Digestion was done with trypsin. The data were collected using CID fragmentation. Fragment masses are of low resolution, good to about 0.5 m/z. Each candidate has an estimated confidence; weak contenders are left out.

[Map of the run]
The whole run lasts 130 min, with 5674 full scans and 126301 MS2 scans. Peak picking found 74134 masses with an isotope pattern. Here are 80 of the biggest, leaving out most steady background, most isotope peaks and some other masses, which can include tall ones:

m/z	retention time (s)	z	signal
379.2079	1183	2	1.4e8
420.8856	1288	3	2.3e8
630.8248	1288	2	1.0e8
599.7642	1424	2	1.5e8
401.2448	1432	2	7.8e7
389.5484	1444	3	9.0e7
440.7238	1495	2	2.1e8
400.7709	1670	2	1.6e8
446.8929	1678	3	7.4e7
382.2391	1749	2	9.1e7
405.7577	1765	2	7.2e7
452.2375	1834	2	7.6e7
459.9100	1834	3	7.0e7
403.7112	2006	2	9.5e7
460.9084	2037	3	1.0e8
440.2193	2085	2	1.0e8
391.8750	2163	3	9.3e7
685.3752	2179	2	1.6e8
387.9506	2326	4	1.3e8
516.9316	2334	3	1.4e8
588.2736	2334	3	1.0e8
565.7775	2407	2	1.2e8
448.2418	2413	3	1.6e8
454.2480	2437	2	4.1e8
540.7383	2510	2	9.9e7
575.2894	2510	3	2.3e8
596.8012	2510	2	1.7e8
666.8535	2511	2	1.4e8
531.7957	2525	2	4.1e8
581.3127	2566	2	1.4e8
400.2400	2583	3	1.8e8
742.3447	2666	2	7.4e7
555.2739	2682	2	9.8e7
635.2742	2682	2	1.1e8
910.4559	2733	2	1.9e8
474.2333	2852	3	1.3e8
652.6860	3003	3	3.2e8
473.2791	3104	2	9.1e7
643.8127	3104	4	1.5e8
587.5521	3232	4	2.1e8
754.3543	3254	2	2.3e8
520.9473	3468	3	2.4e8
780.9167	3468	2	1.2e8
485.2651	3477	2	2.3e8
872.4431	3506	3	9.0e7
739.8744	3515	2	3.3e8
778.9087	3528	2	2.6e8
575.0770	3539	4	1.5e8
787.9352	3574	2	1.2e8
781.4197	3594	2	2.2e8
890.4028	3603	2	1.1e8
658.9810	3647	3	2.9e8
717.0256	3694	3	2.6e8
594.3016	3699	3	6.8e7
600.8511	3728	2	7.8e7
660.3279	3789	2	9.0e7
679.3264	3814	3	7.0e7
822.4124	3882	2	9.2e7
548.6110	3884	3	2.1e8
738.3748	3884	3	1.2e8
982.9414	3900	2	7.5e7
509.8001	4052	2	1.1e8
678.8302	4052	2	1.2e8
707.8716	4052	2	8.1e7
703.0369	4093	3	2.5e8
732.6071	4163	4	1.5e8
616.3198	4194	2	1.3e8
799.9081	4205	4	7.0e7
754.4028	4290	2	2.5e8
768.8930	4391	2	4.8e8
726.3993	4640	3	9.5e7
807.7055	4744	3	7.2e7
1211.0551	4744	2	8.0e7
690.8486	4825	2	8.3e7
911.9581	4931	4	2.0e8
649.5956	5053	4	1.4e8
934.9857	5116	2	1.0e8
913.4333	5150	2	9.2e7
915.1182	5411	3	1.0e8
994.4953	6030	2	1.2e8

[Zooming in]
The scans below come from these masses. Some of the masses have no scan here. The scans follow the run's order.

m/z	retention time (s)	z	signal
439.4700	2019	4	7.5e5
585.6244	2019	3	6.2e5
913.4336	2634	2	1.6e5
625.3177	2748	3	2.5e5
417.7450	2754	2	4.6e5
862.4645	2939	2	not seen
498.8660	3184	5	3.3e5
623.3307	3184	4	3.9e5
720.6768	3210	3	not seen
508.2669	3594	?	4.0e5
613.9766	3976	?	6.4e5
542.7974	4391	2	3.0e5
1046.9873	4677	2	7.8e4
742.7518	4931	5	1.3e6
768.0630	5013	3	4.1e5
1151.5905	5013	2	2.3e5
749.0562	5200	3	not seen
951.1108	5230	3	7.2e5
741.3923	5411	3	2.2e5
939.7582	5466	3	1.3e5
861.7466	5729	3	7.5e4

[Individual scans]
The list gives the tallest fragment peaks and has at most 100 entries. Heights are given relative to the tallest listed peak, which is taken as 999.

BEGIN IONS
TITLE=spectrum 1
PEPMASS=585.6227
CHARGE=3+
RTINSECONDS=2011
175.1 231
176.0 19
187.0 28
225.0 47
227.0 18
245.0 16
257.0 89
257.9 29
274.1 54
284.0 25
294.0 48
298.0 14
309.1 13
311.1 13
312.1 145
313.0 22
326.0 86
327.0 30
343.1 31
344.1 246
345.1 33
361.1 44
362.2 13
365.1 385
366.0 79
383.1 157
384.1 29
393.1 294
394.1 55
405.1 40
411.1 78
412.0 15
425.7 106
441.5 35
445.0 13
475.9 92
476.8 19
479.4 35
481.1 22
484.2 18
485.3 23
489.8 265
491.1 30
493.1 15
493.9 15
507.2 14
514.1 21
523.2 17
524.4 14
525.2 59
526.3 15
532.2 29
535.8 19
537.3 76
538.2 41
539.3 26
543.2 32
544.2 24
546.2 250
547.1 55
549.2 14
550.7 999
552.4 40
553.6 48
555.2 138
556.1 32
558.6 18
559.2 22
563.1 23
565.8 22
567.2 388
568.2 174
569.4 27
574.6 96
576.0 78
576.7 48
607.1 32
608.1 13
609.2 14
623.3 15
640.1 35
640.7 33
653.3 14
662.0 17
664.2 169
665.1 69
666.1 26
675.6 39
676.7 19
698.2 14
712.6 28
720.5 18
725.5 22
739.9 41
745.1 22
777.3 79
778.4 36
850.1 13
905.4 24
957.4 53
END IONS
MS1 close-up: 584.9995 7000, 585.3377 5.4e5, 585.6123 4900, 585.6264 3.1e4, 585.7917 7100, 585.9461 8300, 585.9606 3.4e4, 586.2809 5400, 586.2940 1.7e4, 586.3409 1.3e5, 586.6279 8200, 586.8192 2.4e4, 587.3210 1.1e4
Shortlist:
  LYHHNNAQLGMAVMR	very high, 99%
Assigned peaks:
175.1 y1 +R
405.1 y3 +VM
475.9 y4 +A
607.1 y5 +M
664.2 y6 +G
777.3 y7 +L
905.4 y8 +Q
739.9 y13 2+
425.7 b7 2+
489.8 b8 2+ +Q
574.6 b10 2+ +LG
546.2 b9 2+ or y10 2+
476.8 y4 isotope
608.1 y5 isotope
778.4 y7 isotope

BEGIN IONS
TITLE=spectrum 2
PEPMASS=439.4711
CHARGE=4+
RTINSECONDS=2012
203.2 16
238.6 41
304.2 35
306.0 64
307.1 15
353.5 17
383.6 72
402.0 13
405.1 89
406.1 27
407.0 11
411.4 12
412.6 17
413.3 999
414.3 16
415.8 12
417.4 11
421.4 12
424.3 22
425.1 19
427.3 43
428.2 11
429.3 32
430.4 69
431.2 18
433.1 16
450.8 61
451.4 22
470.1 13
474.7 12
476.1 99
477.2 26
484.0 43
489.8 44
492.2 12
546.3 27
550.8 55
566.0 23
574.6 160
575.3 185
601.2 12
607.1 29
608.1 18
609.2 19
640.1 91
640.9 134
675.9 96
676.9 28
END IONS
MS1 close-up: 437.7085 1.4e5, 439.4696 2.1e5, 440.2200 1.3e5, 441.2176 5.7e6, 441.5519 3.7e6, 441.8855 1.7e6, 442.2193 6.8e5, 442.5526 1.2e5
Same neutral mass as scan 1, at another charge and at about the same time. Shared peaks include scan 1's b8 2+, b10 2+, y3, y4 and y5.
Shortlist:
  LYHHNNAQLGMAVMR	very high, 99%
Assigned peaks:
306.0 y2 +MR
405.1 y3 +V
476.1 y4 +A
238.6 y4 2+
607.1 y5 +M
304.2 y5 2+
489.8 b8 2+
574.6 b10 2+ +LG
640.1 b11 2+ +M
675.9 b12 2+ +A
406.1 y3 isotope
477.2 y4 isotope

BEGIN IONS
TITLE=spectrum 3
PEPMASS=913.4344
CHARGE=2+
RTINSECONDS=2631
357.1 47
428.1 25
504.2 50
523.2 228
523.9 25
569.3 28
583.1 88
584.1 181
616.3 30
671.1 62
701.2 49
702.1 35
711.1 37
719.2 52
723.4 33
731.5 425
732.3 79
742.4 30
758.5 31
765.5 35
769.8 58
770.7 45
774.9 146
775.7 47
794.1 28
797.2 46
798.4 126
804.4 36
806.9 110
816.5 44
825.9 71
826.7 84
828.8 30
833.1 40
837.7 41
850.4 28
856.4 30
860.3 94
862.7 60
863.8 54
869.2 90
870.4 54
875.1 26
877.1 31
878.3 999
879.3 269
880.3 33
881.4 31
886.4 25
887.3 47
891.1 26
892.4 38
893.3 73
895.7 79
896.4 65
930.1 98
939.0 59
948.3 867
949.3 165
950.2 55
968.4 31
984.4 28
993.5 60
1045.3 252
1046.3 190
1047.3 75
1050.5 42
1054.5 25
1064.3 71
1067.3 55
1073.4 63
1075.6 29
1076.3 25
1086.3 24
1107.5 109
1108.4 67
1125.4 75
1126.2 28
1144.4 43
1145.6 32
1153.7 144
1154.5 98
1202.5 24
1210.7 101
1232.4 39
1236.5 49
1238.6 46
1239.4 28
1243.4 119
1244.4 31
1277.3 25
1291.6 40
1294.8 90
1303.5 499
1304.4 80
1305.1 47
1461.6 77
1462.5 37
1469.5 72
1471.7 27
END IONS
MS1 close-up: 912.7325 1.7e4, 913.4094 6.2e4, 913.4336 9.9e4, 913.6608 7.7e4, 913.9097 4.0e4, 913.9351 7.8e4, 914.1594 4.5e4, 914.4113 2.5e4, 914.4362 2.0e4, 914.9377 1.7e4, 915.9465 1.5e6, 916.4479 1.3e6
Shortlist:
  GGYSPQEGGDPPTPEPLK	very high, 99%
Assigned peaks:
357.1 y3 +PLK
583.1 y5 +PE
878.3 y8 +PPT
993.5 y9 +D
1050.5 y10 +G
1107.5 y11 +G
1236.5 y12 +E
1461.6 y14 +PQ
731.5 y14 2+
774.9 y15 2+ +S
719.2 b7
948.3 b10 +GGD
1045.3 b11 +P
1243.4 b13 +PT
1469.5 b15 +PE
701.2 b7-H2O
1125.4 b12-NH3
879.3 y8 isotope
949.3 b10 isotope
1046.3 b11 isotope
1108.4 y11 isotope
1126.2 b12-NH3 isotope
1244.4 b13 isotope
1462.5 y14 isotope

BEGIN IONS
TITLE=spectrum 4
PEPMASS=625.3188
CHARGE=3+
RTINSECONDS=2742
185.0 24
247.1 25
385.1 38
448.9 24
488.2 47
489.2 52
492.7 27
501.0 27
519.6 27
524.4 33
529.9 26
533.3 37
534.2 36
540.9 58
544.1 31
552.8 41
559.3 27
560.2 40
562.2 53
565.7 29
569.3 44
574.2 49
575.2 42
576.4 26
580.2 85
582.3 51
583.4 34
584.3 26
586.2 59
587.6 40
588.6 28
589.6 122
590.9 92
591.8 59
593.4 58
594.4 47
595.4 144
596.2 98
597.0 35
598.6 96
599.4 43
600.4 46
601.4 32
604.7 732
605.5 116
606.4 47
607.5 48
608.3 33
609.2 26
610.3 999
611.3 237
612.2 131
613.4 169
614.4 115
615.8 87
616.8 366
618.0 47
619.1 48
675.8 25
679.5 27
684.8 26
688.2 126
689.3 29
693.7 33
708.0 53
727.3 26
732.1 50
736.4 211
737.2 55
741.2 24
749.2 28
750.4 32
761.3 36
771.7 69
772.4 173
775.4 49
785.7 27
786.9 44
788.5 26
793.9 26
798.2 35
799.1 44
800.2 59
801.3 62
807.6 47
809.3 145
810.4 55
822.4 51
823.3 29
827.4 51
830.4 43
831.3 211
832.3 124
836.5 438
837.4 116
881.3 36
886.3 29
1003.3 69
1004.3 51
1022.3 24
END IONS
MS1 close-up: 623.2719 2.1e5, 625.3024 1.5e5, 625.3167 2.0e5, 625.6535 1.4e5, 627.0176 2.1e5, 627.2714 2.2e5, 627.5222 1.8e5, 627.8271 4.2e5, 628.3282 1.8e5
Shortlist:
  TTEAGGGHPSGIYSAIISR	very high, 99%
Assigned peaks:
488.2 y4
559.3 y5 +A
809.3 y7 +YS
736.4 y15 2+
836.5 y17 2+ +EA
574.2 b7
810.4 y7 isotope

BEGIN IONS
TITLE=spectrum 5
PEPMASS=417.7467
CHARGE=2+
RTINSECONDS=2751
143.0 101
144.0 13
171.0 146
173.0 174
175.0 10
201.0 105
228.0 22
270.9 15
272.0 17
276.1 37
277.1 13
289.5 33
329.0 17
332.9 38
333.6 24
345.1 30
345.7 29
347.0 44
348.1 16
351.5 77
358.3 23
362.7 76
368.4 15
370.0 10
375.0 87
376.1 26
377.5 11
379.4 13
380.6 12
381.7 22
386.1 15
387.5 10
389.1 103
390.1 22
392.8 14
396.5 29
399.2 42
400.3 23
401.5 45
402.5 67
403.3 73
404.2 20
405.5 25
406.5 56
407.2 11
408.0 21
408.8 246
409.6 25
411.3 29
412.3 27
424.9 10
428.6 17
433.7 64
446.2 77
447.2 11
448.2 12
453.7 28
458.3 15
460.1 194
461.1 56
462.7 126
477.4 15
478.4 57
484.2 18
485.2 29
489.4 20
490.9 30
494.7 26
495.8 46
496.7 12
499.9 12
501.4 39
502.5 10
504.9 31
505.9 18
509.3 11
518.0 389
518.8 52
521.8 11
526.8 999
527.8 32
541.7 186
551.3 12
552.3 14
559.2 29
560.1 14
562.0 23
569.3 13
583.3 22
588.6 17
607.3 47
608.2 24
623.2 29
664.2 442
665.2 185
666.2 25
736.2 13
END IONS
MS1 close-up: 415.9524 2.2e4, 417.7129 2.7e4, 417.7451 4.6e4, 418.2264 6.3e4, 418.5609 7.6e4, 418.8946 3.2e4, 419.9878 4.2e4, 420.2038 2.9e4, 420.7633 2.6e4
Shortlist:
  GIGFAITR	moderate, 70%
Assigned peaks:
276.1 y2 +TR
389.1 y3 +I
460.1 y4 +A
607.3 y5 +F
664.2 y6 +G
171.0 b2 +GI
228.0 b3 +G
375.0 b4 +F
446.2 b5 +A
559.2 b6 +I
143.0 a2
408.8 precursor-H2O 2+
376.1 b4 isotope
390.1 y3 isotope
447.2 b5 isotope
461.1 y4 isotope
560.1 b6 isotope
608.2 y5 isotope
665.2 y6 isotope

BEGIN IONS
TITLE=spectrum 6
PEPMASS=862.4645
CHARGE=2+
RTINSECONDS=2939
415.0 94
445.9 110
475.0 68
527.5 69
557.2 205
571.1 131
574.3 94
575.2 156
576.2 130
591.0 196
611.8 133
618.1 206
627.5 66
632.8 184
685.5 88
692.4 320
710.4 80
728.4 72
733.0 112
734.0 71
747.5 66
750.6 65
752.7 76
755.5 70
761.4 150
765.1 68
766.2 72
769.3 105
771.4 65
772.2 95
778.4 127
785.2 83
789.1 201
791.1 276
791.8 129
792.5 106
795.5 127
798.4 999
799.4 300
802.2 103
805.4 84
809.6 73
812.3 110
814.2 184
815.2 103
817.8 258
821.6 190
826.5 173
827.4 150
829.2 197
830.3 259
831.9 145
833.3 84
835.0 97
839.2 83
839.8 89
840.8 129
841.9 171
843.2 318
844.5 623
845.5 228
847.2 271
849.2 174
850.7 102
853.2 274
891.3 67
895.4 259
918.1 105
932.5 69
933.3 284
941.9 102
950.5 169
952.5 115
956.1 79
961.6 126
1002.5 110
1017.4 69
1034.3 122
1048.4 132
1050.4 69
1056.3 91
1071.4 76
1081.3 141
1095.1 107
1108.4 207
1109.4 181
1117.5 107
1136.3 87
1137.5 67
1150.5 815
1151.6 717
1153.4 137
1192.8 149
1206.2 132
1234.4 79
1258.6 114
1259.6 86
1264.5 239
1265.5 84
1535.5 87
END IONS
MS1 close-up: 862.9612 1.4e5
Shortlist:
  GAPAYNPTGPQVTPLAR[Methyl]	high, 85%
Assigned peaks:
571.1 y5
798.4 y7 +QV
895.4 y8 +P
952.5 y9 +G
1150.5 y11 +PT
1264.5 y12 +N
632.8 y12 2+
574.3 b6
772.2 b8 +PT
829.2 b9 +G
1153.4 b12 +PQV
1535.5 b16
557.2 b6-NH3
812.3 b9-NH3
1136.3 b12-NH3
853.2 precursor-H2O 2+
799.4 y7 isotope
1137.5 b12-NH3 isotope
1151.6 y11 isotope
1265.5 y12 isotope

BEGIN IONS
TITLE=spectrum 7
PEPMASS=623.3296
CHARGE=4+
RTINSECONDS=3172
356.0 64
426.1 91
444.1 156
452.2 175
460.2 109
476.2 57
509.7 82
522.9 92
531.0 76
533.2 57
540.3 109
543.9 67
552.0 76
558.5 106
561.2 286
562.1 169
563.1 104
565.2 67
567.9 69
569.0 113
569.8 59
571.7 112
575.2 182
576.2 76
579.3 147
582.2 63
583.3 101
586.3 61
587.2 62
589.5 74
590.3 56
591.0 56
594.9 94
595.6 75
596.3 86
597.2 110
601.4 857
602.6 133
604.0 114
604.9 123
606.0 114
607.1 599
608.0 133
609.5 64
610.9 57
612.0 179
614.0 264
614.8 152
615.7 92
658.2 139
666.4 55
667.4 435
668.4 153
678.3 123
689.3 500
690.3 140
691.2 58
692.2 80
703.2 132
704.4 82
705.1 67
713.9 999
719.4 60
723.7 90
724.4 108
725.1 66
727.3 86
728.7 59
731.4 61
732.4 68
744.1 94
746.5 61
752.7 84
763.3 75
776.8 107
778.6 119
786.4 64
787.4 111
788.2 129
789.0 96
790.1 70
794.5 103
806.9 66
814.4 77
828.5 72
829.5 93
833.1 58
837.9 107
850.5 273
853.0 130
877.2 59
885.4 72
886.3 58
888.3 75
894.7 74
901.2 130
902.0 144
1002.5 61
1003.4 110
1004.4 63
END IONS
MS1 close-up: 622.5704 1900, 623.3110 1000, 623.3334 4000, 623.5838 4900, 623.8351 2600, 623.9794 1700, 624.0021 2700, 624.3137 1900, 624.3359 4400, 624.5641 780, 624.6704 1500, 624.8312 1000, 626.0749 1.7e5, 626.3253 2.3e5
Shortlist:
  RYAGLKPEELPTCESLKDTIAR	very high, 99%
Assigned peaks:
460.2 y4
575.2 y5 +D
703.2 y6 +K
667.4 y12 2+
723.7 y13 2+ +L
853.0 y15 2+ +EE
601.4 y16 3+ +P
561.2 b5
689.3 b6 +K
786.4 b7 +P
522.9 b9 2+ +EE
579.3 b10 2+ +L
678.3 b12 2+ +PT
794.5 b14 2+ +CE
837.9 b15 2+ +S
576.2 y5 isotope
690.3 b6 isotope

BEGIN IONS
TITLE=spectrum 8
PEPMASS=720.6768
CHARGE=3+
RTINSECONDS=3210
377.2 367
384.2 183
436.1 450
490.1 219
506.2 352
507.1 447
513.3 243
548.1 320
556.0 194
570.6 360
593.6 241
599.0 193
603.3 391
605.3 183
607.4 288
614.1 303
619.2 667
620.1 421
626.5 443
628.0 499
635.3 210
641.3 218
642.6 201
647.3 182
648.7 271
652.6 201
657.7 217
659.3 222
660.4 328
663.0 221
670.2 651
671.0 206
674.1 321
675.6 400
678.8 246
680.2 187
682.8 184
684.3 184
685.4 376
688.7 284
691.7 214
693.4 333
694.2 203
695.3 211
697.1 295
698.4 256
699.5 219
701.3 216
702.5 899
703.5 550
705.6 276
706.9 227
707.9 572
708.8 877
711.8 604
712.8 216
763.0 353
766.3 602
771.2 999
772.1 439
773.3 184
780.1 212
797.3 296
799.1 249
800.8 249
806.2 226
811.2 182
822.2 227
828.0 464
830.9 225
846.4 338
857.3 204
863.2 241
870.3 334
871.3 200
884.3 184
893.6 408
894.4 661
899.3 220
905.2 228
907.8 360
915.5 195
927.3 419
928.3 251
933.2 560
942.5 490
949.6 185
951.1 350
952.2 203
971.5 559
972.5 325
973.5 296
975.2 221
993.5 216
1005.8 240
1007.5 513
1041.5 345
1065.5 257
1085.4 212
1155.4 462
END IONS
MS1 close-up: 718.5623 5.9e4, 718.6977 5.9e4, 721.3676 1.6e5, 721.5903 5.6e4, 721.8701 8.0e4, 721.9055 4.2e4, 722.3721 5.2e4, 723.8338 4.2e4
Shortlist:
  AEEVASHTEADSSNIIMDLK	very high, 99%
Assigned peaks:
506.2 y4
619.2 y5 +I
846.4 y7 +NI
830.9 y15 2+
513.3 b10 2+
570.6 b11 2+ +D
614.1 b12 2+ +S
771.2 b15 2+ +SNI
828.0 b16 2+ +I
893.6 b17 2+ +M
951.1 b18 2+ +D
1007.5 b19 2+ +L

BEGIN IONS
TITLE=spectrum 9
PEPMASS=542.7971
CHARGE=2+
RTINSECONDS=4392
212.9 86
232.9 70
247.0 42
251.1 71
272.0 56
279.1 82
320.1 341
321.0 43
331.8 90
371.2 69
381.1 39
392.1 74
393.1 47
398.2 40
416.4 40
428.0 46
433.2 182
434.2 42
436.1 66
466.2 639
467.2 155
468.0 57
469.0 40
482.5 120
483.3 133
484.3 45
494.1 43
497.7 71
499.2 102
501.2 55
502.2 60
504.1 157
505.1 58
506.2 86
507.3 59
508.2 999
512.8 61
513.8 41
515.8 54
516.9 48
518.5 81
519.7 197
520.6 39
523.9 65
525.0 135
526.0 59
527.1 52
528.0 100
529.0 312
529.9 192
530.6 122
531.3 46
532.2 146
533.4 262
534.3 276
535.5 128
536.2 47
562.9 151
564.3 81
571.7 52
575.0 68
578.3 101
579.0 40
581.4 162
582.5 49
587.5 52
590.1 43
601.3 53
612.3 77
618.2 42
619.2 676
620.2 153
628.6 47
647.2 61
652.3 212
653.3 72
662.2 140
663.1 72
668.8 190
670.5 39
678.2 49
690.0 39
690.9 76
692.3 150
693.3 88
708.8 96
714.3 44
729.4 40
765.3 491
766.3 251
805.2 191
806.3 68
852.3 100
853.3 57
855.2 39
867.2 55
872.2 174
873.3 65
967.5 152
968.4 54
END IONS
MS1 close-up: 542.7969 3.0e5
Shortlist:
  VLPGVDALSN[Deamidated]V	very high, 98%
Assigned peaks:
232.9 y2 +N[Deamidated]V
320.1 y3 +S
433.2 y4 +L
504.1 y5 +A
619.2 y6 +D
872.2 y9 +PGV
466.2 b5
652.3 b7 +DA
765.3 b8 +L
852.3 b9 +S
967.5 b10 +N[Deamidated]
434.2 y4 isotope
467.2 b5 isotope
505.1 y5 isotope
620.2 y6 isotope
653.3 b7 isotope
766.3 b8 isotope
853.3 b9 isotope
873.3 y9 isotope

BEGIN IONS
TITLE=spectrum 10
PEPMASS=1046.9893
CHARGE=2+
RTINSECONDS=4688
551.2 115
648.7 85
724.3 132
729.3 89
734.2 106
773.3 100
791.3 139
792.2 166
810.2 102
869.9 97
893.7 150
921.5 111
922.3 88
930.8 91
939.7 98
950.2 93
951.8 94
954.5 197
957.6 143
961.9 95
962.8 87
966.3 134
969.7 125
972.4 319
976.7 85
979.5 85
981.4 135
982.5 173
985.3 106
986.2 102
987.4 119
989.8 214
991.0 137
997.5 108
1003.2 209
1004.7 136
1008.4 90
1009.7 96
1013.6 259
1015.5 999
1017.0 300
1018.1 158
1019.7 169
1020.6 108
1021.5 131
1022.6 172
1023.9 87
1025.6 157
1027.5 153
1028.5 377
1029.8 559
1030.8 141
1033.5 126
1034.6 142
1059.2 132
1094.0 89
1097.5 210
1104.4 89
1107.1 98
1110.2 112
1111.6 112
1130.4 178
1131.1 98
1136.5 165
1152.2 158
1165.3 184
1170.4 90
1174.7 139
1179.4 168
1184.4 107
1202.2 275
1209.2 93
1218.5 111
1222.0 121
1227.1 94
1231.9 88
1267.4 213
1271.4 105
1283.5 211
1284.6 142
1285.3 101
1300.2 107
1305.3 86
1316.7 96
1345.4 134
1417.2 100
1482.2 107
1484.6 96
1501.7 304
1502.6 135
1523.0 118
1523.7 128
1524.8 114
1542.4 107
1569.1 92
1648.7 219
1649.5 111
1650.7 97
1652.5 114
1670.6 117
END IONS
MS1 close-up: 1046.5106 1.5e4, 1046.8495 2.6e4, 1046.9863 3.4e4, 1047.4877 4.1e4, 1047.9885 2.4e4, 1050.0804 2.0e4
Shortlist:
  GSSNVFSMFDQTQIQEFK	very high, 99%
Assigned peaks:
551.2 y4
1021.5 y8
1136.5 y9 +D
1501.7 y12 +SMF
1648.7 y13 +F
810.2 b8
1670.6 b15
1283.5 y10 or b12-H2O
1502.6 y12 isotope
1649.5 y13 isotope

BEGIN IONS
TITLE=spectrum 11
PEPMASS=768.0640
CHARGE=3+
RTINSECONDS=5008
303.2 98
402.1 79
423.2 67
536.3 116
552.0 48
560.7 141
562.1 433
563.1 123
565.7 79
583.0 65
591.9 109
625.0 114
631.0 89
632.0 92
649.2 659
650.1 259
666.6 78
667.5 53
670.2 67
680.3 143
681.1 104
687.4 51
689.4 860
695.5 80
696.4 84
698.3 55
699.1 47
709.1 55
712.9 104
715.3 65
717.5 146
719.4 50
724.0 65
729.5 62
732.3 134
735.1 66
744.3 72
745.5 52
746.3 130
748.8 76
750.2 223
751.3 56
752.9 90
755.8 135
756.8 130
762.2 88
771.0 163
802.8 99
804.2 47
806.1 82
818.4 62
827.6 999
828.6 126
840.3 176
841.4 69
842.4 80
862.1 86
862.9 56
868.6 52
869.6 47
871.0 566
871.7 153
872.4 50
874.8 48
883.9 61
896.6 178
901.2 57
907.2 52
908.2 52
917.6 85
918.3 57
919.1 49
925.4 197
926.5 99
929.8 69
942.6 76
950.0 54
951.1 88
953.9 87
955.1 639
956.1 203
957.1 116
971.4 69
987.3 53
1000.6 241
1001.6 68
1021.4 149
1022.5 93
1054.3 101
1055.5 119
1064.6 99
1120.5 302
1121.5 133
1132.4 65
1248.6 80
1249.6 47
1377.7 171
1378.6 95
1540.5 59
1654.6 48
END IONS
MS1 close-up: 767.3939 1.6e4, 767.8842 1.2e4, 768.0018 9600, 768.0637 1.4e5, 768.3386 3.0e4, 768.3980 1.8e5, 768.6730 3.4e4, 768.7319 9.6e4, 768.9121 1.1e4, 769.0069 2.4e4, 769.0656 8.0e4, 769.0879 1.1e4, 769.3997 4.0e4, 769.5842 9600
Shortlist:
  VPLILGSPEDVQEYLSC[Carbamidomethyl]VQR	very high, 99%
Assigned peaks:
303.2 y2 +QR
402.1 y3 +V
562.1 y4 +C[Carbamidomethyl]
649.2 y5 +S
925.4 y7 +YL
1054.3 y8 +E
591.9 y9 2+ +Q
883.9 y15 2+
423.2 b4
536.3 b5 +L
680.3 b7 +GS
1021.4 b10 +PED
1120.5 b11 +V
560.7 b11 2+
1248.6 b12 +Q
625.0 b12 2+
1377.7 b13 +E
689.4 b13 2+
771.0 b14 2+ +Y
827.6 b15 2+ +L
871.0 b16 2+ +S
951.1 b17 2+ +C[Carbamidomethyl]
1000.6 b18 2+ +V
1064.6 b19 2+ +Q
744.3 y6-H2O
802.8 y13-H2O 2+
874.8 y15-H2O 2+
818.4 b15-H2O 2+
862.1 b16-H2O 2+
1055.5 b19-H2O 2+
563.1 y4 isotope
650.1 y5 isotope
926.5 y7 isotope
1022.5 b10 isotope
1121.5 b11 isotope
1249.6 b12 isotope
1378.6 b13 isotope

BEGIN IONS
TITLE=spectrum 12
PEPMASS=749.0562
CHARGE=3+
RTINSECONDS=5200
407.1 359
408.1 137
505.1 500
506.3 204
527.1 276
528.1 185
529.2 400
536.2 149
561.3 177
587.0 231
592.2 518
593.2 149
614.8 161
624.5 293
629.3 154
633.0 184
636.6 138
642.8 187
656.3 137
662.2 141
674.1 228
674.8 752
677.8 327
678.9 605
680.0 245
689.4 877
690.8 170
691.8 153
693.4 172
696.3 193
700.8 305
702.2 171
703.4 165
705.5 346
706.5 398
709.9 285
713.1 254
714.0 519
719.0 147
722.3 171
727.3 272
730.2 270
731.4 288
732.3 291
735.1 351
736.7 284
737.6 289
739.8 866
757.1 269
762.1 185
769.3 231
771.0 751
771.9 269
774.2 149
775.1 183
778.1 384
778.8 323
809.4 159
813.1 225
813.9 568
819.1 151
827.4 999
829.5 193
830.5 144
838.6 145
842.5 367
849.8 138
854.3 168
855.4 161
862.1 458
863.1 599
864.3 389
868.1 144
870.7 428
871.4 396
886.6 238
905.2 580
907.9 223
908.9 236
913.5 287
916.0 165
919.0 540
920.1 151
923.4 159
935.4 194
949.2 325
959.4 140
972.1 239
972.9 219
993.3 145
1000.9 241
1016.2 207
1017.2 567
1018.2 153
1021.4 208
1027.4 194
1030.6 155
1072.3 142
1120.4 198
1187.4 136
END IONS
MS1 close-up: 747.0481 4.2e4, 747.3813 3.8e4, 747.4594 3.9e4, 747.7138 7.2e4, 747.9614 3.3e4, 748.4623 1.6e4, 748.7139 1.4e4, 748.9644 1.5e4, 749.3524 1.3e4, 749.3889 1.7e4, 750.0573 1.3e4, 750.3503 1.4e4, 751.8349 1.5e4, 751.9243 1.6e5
Relative to scan 11, this peptide measures about 57.02 Da lighter. Shared peaks include that scan's b5, b10, b11, b13 2+ and b14 2+. Moved by the same mass, divided by the ion's charge: scan 11's b18 2+ to 972.1, y4 to 505.1, y5 to 592.2.
Shortlist:
  VPLILGSPEDVQEYLSCVQR	high, 90%
Assigned peaks:
505.1 y4
592.2 y5 +S
705.5 y6 +L
735.1 y12 2+
536.2 b5
1021.4 b10
1120.4 b11 +V
689.4 b13 2+ +QE
771.0 b14 2+ +Y
972.1 b18 2+
862.1 b16-H2O 2+

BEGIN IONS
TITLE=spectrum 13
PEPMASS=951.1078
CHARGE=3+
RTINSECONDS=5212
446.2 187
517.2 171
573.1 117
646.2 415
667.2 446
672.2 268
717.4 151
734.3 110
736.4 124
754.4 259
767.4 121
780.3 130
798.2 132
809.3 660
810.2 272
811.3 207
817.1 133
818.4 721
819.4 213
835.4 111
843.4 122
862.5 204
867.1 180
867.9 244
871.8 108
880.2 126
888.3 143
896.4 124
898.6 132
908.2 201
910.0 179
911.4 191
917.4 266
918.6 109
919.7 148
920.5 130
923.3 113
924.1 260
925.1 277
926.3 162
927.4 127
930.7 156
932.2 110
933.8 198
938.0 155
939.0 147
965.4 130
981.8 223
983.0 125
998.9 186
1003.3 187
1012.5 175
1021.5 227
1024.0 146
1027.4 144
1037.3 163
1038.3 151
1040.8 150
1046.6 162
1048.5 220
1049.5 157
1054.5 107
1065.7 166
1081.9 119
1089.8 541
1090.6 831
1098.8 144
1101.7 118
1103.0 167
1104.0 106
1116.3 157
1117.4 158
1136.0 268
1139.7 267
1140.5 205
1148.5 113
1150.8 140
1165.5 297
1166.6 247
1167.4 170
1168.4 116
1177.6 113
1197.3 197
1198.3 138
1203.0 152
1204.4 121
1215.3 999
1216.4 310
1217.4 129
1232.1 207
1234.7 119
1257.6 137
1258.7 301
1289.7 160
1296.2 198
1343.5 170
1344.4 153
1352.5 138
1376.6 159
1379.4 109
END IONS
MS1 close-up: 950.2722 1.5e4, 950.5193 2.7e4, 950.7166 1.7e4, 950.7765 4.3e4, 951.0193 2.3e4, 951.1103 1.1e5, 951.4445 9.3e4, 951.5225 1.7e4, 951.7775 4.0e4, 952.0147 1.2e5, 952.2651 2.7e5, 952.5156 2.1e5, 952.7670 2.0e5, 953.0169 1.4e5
Shortlist:
  ENDDVVSEDLVQQDVQDLYEAGELK with an M+1 precursor	high, 90%
Assigned peaks:
446.2 y4
517.2 y5 +A
646.2 y6 +E
809.3 y7 +Y
1037.3 y9 +DL
1165.5 y10 +Q
754.4 y13 2+ +QDV
818.4 y14 2+ +Q
867.9 y15 2+ +V
981.8 y17 2+ +DL
1046.6 y18 2+ +E
1089.8 y19 2+ +S
1139.7 y20 2+ +V
573.1 b5
888.3 b8 +VSE
1003.3 b9 +D
1116.3 b10 +L
1215.3 b11 +V
1343.5 b12 +Q
736.4 b13 2+ +Q
843.4 b15 2+ +DV
1021.5 b18 2+ +QDL
1103.0 b19 2+ +Y
1203.0 b21 2+ +EA
1148.5 y10-NH3
672.2 b6 or b12 2+
810.2 y7 isotope
1166.6 y10 isotope
1216.4 b11 isotope
1344.4 b12 isotope

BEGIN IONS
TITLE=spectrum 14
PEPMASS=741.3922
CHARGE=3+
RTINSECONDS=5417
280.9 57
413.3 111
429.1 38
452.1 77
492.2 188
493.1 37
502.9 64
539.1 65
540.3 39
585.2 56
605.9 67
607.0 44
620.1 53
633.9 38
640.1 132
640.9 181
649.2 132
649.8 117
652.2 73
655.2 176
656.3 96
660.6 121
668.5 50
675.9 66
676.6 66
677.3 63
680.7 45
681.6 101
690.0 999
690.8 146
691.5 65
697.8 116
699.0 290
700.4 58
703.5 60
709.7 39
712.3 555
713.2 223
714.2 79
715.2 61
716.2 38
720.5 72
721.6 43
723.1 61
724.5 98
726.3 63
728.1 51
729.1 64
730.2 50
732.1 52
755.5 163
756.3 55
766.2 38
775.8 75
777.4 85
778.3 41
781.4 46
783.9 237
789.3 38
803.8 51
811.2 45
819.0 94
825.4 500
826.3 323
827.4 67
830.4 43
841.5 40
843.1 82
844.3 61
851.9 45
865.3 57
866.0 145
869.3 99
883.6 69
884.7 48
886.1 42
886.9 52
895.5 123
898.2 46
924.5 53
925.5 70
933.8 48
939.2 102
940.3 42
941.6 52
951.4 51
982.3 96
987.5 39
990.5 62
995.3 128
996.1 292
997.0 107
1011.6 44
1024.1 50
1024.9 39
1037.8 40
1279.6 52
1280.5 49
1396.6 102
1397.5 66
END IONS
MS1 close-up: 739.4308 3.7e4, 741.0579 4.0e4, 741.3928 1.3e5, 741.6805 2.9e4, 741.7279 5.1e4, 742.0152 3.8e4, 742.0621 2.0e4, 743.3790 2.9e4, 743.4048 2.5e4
Shortlist:
  LGDAVEQGVINNSVLGYFIGR with an M+1 precursor	high, 90%
Assigned peaks:
492.2 y4
655.2 y5 +Y
712.3 y6 +G
825.4 y7 +L
413.3 y7 2+
1011.6 y9 +SV
726.3 y13 2+
819.0 y15 2+ +QG
585.2 b6
869.3 b9 +QGV
649.2 b13 2+
1396.6 b14 +V
699.0 b14 2+
755.5 b15 2+ +L
783.9 b16 2+ +G
939.2 b18 2+ +YF
995.3 b19 2+ +I
690.0 b14-H2O 2+
493.1 y4 isotope
656.3 y5 isotope
826.3 y7 isotope
1397.5 b14 isotope

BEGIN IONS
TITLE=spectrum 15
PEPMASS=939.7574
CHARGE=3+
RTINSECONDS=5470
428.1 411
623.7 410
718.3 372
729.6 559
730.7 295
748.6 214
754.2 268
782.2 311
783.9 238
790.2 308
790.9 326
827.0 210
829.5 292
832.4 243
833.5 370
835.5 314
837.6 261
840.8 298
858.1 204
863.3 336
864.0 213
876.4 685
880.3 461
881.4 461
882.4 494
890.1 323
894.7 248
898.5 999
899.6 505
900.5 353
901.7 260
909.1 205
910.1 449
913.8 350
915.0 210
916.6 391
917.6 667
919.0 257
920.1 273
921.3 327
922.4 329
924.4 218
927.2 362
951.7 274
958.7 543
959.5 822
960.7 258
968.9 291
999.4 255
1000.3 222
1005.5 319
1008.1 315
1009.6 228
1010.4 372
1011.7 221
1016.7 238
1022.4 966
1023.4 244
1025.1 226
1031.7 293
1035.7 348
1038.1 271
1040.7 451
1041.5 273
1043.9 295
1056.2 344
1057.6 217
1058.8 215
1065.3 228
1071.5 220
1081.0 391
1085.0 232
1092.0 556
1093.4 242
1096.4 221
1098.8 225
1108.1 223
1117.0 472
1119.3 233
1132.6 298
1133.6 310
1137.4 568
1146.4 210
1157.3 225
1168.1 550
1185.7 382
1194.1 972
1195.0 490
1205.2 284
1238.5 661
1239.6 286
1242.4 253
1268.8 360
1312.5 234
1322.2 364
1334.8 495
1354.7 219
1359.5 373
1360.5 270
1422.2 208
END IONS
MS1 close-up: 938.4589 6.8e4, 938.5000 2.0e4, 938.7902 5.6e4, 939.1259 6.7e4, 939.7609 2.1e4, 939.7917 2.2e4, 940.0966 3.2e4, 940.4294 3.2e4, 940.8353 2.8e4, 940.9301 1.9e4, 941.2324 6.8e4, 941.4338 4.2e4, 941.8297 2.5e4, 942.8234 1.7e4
Shortlist:
  LDWSHNFTNMLGYTDPQ[Deamidated]FTELMR	moderate, 80%
Assigned peaks:
1022.4 y8
1137.4 y9 +D
1238.5 y10 +T
729.6 y12 2+ +GY
909.1 y15 2+ +NML
959.5 y16 2+ +T
623.7 b10 2+
1359.5 b11 +L
790.2 b13 2+ +GY
840.8 b14 2+ +T
898.5 b15 2+ +D
1085.0 b18 2+ +PQ[Deamidated]F
1322.2 b22 2+
1023.4 y8 isotope
1239.6 y10 isotope
1360.5 b11 isotope

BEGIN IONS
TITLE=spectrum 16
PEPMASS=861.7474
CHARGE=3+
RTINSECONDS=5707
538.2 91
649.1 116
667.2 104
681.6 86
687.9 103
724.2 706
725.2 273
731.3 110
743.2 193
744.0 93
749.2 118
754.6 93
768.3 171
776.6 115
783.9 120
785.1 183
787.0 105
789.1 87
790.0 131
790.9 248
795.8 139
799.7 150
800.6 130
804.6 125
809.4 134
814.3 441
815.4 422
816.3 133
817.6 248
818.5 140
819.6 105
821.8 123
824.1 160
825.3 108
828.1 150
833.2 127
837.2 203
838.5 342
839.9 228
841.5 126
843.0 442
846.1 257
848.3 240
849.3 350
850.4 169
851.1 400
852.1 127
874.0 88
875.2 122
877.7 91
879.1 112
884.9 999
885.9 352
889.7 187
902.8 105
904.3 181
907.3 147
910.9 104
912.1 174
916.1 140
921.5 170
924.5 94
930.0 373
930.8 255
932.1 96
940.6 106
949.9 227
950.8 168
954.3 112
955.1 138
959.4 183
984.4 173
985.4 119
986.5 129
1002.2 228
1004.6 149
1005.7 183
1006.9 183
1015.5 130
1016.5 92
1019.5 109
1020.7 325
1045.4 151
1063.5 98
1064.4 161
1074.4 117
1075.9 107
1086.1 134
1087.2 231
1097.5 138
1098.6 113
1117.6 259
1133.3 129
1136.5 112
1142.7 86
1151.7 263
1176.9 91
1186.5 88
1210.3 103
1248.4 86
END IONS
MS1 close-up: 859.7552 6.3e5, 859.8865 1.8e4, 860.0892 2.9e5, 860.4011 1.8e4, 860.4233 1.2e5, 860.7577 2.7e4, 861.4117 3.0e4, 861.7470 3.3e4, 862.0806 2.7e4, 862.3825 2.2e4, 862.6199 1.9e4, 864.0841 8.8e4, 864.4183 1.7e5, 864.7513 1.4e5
Shortlist:
  LFEYGGFPPEANYLFLGDYVDR with an M+1 precursor	moderate, 65%
Assigned peaks:
724.2 y6
984.4 y8 +FL
687.9 y11 2+ +NYL
884.9 y15 2+
1015.5 y18 2+ +GGF
814.3 b7
930.0 b16 2+
667.2 y5 or b6
1097.5 y9 or b19 2+
725.2 y6 isotope
985.4 y8 isotope

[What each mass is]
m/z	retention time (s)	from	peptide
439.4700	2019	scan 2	LYHHNNAQLGMAVMR
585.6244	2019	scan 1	LYHHNNAQLGMAVMR
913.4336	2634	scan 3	GGYSPQEGGDPPTPEPLK
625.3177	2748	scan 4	TTEAGGGHPSGIYSAIISR
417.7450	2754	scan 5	GIGFAITR (uncertain)
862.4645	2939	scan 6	GAPAYNPTGPQVTPLAR[Methyl]
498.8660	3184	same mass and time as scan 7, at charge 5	RYAGLKPEELPTCESLKDTIAR
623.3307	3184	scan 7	RYAGLKPEELPTCESLKDTIAR
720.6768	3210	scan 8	AEEVASHTEADSSNIIMDLK
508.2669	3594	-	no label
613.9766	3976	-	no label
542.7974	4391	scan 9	VLPGVDALSN[Deamidated]V
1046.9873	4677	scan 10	GSSNVFSMFDQTQIQEFK
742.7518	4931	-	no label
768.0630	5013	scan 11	VPLILGSPEDVQEYLSC[Carbamidomethyl]VQR
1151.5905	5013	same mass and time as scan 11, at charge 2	VPLILGSPEDVQEYLSC[Carbamidomethyl]VQR
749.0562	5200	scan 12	VPLILGSPEDVQEYLSCVQR
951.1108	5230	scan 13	ENDDVVSEDLVQQDVQDLYEAGELK with an M+1 precursor
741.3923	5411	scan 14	LGDAVEQGVINNSVLGYFIGR with an M+1 precursor
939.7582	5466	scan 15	LDWSHNFTNMLGYTDPQ[Deamidated]FTELMR (uncertain)
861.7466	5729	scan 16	LFEYGGFPPEANYLFLGDYVDR with an M+1 precursor (uncertain)